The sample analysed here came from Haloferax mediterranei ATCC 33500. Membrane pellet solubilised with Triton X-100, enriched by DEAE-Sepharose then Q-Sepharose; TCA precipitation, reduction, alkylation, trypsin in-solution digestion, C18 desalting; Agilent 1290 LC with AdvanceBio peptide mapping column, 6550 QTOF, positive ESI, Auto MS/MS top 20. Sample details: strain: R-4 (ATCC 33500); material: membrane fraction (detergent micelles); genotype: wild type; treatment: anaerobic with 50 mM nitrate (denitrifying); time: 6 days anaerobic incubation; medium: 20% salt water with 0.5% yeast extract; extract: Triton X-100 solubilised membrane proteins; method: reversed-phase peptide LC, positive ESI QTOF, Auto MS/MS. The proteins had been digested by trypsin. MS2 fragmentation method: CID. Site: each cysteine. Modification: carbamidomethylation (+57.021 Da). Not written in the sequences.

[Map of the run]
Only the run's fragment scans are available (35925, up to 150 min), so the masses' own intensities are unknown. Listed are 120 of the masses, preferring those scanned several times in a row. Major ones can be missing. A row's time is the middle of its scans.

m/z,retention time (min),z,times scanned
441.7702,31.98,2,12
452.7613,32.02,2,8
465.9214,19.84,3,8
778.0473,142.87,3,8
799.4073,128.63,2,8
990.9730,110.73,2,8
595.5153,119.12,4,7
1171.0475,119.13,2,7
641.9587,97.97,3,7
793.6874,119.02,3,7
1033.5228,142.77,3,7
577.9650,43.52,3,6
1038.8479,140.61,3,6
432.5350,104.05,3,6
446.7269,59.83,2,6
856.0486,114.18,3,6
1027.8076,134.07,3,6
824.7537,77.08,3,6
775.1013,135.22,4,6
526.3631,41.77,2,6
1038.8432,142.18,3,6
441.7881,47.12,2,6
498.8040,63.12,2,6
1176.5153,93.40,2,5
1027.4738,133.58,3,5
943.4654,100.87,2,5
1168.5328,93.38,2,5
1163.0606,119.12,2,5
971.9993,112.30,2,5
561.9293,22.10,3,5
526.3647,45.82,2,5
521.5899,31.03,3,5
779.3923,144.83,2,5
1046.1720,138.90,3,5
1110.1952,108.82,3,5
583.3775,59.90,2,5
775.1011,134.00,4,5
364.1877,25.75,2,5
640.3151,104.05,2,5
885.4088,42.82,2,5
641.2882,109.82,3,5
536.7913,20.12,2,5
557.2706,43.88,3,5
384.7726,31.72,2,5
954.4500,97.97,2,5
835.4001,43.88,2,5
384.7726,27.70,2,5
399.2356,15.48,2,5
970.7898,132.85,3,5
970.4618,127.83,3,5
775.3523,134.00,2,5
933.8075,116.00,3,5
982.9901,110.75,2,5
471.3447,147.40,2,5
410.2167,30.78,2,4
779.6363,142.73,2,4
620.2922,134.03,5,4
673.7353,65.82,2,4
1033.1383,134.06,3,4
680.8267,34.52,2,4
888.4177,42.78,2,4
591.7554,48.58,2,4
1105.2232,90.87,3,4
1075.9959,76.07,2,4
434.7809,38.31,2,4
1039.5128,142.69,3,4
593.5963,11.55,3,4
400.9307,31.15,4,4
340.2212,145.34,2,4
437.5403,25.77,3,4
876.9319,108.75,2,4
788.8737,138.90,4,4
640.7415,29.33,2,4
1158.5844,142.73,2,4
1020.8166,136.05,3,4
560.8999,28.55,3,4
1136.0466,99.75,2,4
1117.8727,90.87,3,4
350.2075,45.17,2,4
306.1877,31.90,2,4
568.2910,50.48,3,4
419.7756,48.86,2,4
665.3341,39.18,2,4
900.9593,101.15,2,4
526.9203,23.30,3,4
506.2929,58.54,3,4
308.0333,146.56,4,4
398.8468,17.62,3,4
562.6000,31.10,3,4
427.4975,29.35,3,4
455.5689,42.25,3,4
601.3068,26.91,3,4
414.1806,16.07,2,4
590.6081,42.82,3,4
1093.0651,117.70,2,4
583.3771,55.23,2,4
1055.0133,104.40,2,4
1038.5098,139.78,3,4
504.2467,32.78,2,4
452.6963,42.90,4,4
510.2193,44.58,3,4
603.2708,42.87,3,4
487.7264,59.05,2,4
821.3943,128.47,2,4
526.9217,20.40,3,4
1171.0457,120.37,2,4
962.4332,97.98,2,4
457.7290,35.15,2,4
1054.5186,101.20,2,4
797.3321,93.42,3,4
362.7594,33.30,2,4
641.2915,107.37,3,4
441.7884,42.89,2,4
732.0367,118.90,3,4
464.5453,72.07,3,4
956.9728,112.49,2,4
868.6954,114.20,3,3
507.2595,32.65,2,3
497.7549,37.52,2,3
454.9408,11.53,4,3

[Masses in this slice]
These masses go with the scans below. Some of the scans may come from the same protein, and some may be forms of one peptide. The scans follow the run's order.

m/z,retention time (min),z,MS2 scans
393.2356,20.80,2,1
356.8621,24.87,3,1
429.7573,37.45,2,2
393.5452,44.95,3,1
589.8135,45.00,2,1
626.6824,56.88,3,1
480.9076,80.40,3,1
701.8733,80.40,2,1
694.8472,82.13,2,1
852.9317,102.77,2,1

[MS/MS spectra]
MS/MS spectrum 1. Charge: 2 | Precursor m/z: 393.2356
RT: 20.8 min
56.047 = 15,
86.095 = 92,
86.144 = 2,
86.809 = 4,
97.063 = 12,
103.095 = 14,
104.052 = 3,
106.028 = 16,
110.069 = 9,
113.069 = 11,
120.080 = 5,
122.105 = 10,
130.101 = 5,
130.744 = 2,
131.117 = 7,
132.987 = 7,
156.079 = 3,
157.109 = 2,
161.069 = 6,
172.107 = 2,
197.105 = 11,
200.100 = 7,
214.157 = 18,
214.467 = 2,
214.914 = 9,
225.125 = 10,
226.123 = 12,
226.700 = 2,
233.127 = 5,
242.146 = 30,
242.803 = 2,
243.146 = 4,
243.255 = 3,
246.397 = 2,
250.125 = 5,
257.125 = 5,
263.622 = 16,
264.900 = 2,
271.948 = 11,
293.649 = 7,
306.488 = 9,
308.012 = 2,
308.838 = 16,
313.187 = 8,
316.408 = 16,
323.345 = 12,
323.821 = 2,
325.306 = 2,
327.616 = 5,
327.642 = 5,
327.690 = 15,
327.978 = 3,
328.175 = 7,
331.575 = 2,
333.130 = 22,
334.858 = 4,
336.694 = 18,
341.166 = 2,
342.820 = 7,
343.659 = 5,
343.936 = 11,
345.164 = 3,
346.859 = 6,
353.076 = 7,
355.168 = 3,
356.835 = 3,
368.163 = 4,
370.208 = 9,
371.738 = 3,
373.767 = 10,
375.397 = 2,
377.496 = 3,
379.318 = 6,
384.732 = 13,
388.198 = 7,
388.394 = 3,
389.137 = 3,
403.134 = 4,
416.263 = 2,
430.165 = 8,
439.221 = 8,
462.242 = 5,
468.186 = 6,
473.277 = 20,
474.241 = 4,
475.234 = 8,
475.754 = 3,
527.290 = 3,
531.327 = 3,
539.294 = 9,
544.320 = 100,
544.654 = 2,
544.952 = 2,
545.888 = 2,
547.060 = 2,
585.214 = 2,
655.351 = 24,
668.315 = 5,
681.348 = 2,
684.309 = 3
Labelled peaks: 416.26 [y3], 473.28 [y4], 544.32 [y5], 336.69 [y6(2+)], 242.15 [b2], 313.19 [b3], 370.21 [b4], 157.11 [y1-H2O], 527.29 [y5-NH3], 655.35 [y6-NH3], 328.18 [y6-NH3(2+)], 225.13 [b2-NH3], 214.16 [a2], 257.13 [internal-QAG], 86.10 [immonium L/I]
Best match: LQAGQLR (leaning)
Source protein: Arginine--tRNA ligase (argS, I3R1D8), if the peptide is right

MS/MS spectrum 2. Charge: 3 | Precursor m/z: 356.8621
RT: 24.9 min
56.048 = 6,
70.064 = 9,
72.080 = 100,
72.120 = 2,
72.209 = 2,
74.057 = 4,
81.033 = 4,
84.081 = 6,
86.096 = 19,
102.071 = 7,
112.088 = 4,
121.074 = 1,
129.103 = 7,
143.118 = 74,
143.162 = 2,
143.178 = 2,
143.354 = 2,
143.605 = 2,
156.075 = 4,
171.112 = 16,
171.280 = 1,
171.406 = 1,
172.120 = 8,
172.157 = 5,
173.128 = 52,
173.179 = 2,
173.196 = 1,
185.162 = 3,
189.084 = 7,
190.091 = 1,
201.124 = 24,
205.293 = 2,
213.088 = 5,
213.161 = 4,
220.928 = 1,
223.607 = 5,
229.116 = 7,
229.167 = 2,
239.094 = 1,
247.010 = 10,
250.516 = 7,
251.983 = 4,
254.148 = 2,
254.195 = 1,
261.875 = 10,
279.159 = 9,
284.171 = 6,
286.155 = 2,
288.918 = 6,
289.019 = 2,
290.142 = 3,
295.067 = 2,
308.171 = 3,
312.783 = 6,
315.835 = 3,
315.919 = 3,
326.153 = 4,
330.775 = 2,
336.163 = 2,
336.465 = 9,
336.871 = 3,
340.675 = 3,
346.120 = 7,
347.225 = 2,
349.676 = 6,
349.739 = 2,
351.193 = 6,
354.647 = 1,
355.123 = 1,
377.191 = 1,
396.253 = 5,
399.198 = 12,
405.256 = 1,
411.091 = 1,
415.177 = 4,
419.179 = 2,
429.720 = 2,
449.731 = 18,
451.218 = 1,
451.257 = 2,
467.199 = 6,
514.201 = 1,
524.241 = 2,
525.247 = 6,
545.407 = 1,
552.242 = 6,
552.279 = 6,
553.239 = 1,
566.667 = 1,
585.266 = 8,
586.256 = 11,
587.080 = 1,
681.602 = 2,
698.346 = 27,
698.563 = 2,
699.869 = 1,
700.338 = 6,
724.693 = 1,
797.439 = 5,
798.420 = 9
Labelled peaks: 284.17 [y2], 399.20 [y3], 585.27 [y5], 698.35 [y6], 349.68 [y6(2+)], 449.73 [y8(2+)], 171.11 [b2], 129.10 [y1-H2O], 340.68 [y6-H2O(2+)], 254.15 [b3-H2O], 143.12 [a2], 173.13 [internal-VT-CO], 201.12 [internal-VT], 213.16 [internal-VL], 72.08 [immonium V], 84.08 [immonium K-NH3], 86.10 [immonium L/I]
Best match: AVTVLGEDHK (fairly confident)
Source protein: Arginine--tRNA ligase (argS, I3R1D8)

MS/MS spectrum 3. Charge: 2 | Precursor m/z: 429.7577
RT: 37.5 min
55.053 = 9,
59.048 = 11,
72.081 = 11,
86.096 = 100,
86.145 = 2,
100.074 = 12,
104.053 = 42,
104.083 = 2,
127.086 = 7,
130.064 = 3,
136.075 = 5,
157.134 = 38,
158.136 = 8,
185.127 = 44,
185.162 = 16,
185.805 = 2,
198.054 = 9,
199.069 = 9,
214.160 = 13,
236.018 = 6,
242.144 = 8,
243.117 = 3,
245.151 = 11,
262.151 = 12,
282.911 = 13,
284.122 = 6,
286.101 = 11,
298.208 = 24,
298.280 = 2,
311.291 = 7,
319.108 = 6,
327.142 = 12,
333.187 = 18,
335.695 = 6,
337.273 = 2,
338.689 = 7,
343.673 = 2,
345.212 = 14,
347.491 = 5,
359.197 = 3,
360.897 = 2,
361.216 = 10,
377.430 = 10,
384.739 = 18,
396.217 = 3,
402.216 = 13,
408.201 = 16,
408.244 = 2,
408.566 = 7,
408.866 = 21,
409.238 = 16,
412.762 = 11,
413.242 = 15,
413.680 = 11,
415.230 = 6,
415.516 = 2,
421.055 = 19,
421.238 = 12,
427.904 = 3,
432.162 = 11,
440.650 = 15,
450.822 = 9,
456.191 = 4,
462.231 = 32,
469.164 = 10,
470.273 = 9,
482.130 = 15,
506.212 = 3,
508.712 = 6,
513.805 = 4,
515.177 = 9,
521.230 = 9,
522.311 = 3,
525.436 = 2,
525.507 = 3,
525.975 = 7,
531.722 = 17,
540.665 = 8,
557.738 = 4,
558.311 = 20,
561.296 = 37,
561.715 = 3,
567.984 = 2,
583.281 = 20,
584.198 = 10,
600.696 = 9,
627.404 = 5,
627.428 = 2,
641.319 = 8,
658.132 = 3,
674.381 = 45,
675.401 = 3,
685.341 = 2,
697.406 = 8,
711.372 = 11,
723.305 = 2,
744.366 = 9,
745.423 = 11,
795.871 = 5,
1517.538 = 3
Labelled peaks: 262.15 [y2], 333.19 [y3], 462.23 [y4], 561.30 [y5], 674.38 [y6], 745.42 [y7], 185.13 [b2], 298.21 [b3], 157.13 [a2], 421.24 [parent-NH3(2+)], 413.24 [internal-ALVE], 72.08 [immonium V], 86.10 [immonium L/I], 158.14 [a2 M+1]
Best match: LALVEASR (confident)
Source protein: Arginine--tRNA ligase (argS, I3R1D8)

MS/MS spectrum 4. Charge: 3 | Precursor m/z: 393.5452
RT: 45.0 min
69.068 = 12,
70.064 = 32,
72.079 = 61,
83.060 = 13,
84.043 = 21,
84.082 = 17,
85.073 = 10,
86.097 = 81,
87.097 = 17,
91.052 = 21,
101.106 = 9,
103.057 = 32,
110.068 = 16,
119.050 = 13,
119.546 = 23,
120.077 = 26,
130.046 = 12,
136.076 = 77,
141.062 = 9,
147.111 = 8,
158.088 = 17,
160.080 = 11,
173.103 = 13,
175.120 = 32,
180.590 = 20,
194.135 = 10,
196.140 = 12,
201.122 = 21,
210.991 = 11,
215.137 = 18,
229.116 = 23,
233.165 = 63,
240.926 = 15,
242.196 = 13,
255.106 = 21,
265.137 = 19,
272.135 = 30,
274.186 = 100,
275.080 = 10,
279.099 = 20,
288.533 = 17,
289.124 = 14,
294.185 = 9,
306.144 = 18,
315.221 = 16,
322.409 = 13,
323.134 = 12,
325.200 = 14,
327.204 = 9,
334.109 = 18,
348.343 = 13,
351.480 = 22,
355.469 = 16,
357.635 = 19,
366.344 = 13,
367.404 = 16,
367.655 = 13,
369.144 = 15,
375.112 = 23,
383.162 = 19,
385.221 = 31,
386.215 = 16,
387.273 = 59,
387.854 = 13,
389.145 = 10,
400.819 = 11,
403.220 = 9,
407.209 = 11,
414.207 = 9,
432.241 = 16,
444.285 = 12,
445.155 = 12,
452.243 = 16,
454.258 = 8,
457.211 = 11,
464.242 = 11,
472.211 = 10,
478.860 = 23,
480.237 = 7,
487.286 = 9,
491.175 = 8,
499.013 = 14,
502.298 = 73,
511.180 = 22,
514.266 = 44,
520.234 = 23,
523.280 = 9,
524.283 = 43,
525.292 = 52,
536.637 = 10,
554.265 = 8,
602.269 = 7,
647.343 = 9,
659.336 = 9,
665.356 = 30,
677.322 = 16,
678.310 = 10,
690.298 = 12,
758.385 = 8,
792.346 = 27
Labelled peaks: 175.12 [y1], 274.19 [y2], 387.27 [y3], 502.30 [y4], 665.36 [y5], 272.14 [b2], 385.22 [b3], 514.27 [b4], 677.32 [b5], 792.35 [b6], 647.34 [y5-H2O], 255.11 [b2-NH3], 72.08 [immonium V], 84.04 [immonium E-H2O], 86.10 [immonium L/I], 136.08 [immonium Y]
Best match: DRIEYDLVR (confident)
Source protein: Arginine--tRNA ligase (argS, I3R1D8)

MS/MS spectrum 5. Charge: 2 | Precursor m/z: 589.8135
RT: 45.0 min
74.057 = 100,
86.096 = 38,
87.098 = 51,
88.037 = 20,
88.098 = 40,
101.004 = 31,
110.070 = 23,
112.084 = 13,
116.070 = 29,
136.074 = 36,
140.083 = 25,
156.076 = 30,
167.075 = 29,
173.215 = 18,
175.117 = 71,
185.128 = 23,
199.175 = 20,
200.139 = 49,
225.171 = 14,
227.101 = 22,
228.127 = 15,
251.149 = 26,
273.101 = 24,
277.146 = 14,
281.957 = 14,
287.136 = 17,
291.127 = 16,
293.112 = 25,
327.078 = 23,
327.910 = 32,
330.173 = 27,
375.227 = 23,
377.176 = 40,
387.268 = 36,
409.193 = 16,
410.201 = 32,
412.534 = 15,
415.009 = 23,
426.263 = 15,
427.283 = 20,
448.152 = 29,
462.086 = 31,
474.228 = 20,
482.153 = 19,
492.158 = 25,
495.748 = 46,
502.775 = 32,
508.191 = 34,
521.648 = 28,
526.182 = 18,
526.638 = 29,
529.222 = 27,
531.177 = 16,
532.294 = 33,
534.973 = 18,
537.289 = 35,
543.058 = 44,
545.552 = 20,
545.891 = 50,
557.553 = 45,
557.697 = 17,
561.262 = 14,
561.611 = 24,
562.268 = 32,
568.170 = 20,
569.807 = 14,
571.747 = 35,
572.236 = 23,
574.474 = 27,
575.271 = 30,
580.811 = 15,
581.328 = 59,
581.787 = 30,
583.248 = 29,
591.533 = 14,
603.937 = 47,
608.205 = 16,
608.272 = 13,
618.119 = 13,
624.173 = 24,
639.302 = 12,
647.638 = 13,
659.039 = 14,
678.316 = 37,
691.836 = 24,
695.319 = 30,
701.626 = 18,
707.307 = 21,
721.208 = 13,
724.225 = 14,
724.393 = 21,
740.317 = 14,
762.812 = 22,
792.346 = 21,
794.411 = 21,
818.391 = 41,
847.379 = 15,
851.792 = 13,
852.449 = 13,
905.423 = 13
The same neutral mass as scan 4, in a different charge state and at about the same time. Recurring here: that scan's b6, y1 and y3.
Labelled peaks: 175.12 [y1], 387.27 [y3], 532.29 [y8(2+)], 792.35 [b6], 905.42 [b7], 88.04 [a1], 86.10 [immonium L/I], 112.08 [immonium R-NH3], 136.07 [immonium Y]
Best match: DRIEYDLVR (fairly confident)
Source protein: Arginine--tRNA ligase (argS, I3R1D8)

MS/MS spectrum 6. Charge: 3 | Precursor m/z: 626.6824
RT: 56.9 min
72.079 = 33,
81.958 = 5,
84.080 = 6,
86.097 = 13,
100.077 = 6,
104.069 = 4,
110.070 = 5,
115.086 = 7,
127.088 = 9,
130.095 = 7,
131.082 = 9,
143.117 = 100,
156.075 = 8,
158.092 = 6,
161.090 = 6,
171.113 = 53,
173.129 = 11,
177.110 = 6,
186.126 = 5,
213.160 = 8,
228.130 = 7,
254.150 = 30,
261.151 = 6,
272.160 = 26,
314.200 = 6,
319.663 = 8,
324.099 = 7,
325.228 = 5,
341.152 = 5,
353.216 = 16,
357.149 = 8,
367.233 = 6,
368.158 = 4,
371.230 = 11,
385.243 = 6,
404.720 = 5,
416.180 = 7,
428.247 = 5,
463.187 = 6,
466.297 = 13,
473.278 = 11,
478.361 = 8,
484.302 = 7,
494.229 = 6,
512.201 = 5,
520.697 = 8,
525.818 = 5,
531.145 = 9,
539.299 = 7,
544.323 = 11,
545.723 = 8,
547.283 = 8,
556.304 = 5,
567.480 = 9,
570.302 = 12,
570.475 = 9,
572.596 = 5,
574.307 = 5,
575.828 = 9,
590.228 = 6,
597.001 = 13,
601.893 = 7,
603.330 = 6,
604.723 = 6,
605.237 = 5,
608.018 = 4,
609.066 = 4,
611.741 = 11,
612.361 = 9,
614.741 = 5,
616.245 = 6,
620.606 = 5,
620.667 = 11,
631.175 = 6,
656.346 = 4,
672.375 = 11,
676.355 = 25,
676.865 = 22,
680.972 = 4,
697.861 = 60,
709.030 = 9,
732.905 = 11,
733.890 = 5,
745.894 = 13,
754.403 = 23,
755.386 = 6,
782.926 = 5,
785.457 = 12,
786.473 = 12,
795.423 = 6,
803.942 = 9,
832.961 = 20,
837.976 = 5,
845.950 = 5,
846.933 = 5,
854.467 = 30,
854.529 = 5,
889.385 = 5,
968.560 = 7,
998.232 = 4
Compared with scan 2, the neutral mass is about 809.46 Da heavier. Shared peaks include scan 2's b2. Moved by the same mass, divided by the ion's charge: scan 2's y6(2+) to 754.40 (y13(2+) here), y8(2+) to 854.47 (y15(2+) here).
Labelled peaks: 473.28 [y4], 544.32 [y5], 672.38 [y6], 785.46 [y7], 697.86 [y12(2+)], 754.40 [y13(2+)], 803.94 [y14(2+)], 854.47 [y15(2+)], 171.11 [b2], 272.16 [b3], 371.23 [b4], 547.28 [b10(2+)], 158.09 [y1-NH3], 745.89 [y13-NH3(2+)], 795.42 [y14-NH3(2+)], 845.95 [y15-NH3(2+)], 254.15 [b3-H2O], 353.22 [b4-H2O], 466.30 [b5-H2O], 143.12 [a2], 620.67 [parent-H2O(3+)], 213.16 [internal-VL], 72.08 [immonium V], 86.10 [immonium L/I], 110.07 [immonium H]
Best match: AVTVLGEDHK(carb)LQAGQLR (tentative)
Source protein: Arginine--tRNA ligase (argS, I3R1D8), if the peptide is right

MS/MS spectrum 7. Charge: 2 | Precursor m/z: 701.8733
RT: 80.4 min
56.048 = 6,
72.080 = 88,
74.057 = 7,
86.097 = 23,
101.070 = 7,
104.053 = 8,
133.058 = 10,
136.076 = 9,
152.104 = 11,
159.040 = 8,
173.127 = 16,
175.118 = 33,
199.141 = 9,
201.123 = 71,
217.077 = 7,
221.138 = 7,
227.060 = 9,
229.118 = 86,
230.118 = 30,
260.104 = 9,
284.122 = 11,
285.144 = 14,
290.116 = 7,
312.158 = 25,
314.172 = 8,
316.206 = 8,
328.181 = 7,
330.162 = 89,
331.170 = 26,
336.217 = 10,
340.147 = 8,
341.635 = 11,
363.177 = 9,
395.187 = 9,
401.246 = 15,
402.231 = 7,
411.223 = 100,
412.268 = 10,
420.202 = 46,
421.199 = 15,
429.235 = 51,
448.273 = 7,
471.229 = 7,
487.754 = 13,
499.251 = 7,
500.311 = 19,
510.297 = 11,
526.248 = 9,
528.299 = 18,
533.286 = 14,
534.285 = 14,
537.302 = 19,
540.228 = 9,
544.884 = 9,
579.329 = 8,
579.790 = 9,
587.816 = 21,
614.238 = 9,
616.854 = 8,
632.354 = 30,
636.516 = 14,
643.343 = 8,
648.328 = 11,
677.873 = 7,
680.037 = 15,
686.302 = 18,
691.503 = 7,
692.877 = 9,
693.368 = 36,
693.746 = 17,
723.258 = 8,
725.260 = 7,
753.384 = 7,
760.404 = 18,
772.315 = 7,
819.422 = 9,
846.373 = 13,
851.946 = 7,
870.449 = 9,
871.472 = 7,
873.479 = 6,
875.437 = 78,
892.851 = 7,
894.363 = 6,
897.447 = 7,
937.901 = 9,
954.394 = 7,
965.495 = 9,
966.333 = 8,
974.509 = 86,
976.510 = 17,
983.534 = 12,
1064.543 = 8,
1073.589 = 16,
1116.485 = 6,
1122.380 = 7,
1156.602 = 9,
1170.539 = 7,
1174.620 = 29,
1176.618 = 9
Labelled peaks: 175.12 [y1], 363.18 [y3], 420.20 [y4], 533.29 [y5], 632.35 [y6], 760.40 [y7], 875.44 [y8], 974.51 [y9], 487.75 [y9(2+)], 1073.59 [y10], 537.30 [y10(2+)], 1174.62 [y11], 587.82 [y11(2+)], 229.12 [b2], 330.16 [b3], 429.24 [b4], 528.30 [b5], 870.45 [b8], 983.53 [b9], 1156.60 [y11-H2O], 643.34 [y12-H2O(2+)], 312.16 [b3-H2O], 411.22 [b4-H2O], 510.30 [b5-H2O], 753.38 [b7-H2O], 201.12 [a2], 692.88 [parent-H2O(2+)], 693.37 [parent-NH3(2+)], 314.17 [internal-VVD], 72.08 [immonium V], 86.10 [immonium L/I], 101.07 [immonium Q], 104.05 [immonium M]
Best match: VETVVDQVLGGMR (confident)
Source protein: Arginine--tRNA ligase (argS, I3R1D8)

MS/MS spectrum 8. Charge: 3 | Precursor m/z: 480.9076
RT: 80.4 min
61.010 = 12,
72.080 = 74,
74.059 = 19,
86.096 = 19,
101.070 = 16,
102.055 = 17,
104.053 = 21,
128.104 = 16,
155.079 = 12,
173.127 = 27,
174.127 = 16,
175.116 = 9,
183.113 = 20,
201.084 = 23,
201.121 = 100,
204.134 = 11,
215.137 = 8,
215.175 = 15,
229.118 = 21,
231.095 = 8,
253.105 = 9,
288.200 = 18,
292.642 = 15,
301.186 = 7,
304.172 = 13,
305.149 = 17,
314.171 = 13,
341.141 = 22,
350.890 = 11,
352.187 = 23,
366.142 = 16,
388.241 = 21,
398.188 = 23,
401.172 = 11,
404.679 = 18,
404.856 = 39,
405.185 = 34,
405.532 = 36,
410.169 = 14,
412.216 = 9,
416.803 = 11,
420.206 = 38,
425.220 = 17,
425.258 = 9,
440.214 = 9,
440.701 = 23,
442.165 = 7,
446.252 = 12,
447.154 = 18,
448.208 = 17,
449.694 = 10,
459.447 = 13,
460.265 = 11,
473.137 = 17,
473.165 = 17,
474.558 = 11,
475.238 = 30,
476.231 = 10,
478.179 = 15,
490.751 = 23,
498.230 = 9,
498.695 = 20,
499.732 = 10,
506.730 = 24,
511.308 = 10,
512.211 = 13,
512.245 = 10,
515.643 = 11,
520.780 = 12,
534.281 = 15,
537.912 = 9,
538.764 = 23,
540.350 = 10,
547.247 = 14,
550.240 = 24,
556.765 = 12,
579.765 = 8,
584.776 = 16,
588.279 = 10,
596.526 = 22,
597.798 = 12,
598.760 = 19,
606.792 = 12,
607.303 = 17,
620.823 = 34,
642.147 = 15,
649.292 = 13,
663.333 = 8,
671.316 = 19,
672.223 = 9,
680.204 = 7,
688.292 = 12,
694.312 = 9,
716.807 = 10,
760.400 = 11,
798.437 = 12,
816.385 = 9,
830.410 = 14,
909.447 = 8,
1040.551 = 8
Labelled peaks: no assignments
Best match: unknown

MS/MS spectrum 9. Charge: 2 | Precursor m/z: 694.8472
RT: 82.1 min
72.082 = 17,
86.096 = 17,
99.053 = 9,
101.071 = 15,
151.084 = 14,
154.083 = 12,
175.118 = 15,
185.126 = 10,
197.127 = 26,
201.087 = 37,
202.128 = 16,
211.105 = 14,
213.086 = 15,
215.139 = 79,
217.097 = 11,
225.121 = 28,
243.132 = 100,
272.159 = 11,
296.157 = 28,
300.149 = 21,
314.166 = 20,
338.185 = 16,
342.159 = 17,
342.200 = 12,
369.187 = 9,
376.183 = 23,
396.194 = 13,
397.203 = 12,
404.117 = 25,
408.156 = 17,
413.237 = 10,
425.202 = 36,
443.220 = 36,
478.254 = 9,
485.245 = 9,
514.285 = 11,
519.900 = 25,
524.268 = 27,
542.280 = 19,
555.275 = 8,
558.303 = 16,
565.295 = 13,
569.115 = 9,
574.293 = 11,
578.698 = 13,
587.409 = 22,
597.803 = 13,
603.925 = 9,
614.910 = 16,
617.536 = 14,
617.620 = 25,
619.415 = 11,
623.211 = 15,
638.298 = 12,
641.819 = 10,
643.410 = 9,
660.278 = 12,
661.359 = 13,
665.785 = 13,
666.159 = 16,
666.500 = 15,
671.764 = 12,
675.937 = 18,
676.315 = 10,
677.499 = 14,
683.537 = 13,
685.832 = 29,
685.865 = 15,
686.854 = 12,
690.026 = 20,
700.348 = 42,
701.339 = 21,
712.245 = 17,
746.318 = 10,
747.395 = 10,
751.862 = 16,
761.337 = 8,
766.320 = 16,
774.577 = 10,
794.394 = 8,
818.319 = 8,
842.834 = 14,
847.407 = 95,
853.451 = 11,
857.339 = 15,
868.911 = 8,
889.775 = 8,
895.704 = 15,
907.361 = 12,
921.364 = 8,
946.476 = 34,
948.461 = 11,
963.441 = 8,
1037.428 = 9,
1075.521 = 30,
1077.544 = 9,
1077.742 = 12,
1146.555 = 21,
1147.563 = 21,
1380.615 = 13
Labelled peaks: 175.12 [y1], 338.19 [y2], 485.25 [y3], 700.35 [y5], 847.41 [y6], 946.48 [y7], 1075.52 [y8], 1146.56 [y9], 243.13 [b2], 314.17 [b3], 443.22 [b4], 542.28 [b5], 342.16 [y5-NH3(2+)], 225.12 [b2-H2O], 296.16 [b3-H2O], 425.20 [b4-H2O], 524.27 [b5-H2O], 215.14 [a2], 514.29 [a5], 685.83 [parent-H2O(2+)], 376.18 [internal-EVF], 413.24 [internal-LAEV], 72.08 [immonium V], 86.10 [immonium L/I], 1147.56 [y9 M+1]
Best match: ELAEVFNTFYR (confident)
Source protein: Arginine--tRNA ligase (argS, I3R1D8)

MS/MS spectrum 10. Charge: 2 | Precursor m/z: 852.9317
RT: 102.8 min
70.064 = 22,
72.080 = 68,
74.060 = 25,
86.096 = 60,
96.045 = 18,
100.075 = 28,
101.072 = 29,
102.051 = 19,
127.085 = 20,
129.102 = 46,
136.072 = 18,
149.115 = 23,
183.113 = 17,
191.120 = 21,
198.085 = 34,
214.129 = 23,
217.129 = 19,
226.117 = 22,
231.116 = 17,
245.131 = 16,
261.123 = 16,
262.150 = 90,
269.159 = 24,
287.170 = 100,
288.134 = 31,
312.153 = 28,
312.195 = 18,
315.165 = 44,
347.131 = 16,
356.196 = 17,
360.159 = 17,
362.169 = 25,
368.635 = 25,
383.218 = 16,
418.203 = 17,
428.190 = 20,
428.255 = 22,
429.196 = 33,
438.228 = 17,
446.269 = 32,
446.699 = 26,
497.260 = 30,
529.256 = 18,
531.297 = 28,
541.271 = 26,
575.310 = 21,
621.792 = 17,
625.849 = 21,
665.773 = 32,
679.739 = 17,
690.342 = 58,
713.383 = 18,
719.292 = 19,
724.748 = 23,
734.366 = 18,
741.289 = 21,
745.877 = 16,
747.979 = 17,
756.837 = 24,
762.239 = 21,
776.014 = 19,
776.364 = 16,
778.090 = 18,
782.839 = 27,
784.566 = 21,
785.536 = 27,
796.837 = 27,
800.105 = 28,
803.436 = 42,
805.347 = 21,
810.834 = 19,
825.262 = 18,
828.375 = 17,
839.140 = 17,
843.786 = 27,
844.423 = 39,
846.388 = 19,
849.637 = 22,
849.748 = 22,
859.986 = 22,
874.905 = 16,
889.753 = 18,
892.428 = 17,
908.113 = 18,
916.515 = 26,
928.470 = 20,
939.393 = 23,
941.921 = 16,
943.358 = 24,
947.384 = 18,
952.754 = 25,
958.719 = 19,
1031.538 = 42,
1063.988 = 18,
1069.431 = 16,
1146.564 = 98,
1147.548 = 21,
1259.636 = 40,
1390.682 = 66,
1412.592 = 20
Labelled peaks: 262.15 [y2], 446.27 [y4], 575.31 [y5], 690.34 [y6], 803.44 [y7], 916.52 [y8], 1031.54 [y9], 1146.56 [y10], 1259.64 [y11], 1390.68 [y12], 315.17 [b4], 428.26 [y4-H2O], 198.09 [b3-H2O], 428.19 [b5-H2O], 541.27 [b6-H2O], 287.17 [a4], 844.42 [parent-NH3(2+)], 288.13 [internal-GVM], 360.16 [internal-MLD], 429.20 [internal-LDEA], 72.08 [immonium V], 74.06 [immonium T], 86.10 [immonium L/I]
Best match: GTGVMLDDLLDEAISR (confident)
Source protein: Arginine--tRNA ligase (argS, I3R1D8)

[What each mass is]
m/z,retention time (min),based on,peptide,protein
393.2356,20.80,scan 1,LQAGQLR (uncertain),"argS, if the peptide is right"
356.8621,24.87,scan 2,AVTVLGEDHK,argS
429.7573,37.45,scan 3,LALVEASR,argS
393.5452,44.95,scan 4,DRIEYDLVR,argS
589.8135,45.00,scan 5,DRIEYDLVR,argS
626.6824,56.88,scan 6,AVTVLGEDHK(carb)LQAGQLR (uncertain),"argS, if the peptide is right"
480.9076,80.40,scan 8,unknown,-
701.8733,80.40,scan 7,VETVVDQVLGGMR,argS
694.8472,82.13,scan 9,ELAEVFNTFYR,argS
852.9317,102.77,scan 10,GTGVMLDDLLDEAISR,argS

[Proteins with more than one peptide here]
- Scans 2, 3, 4, 5, 7, 9 and 10: 6 peptides of Arginine--tRNA ligase (argS, I3R1D8). These scans cover residues 190-198, 240-252, 339-348, 389-404, 536-546 and 562-569 of its 587 residues. Scans 1 and 6 may belong here too.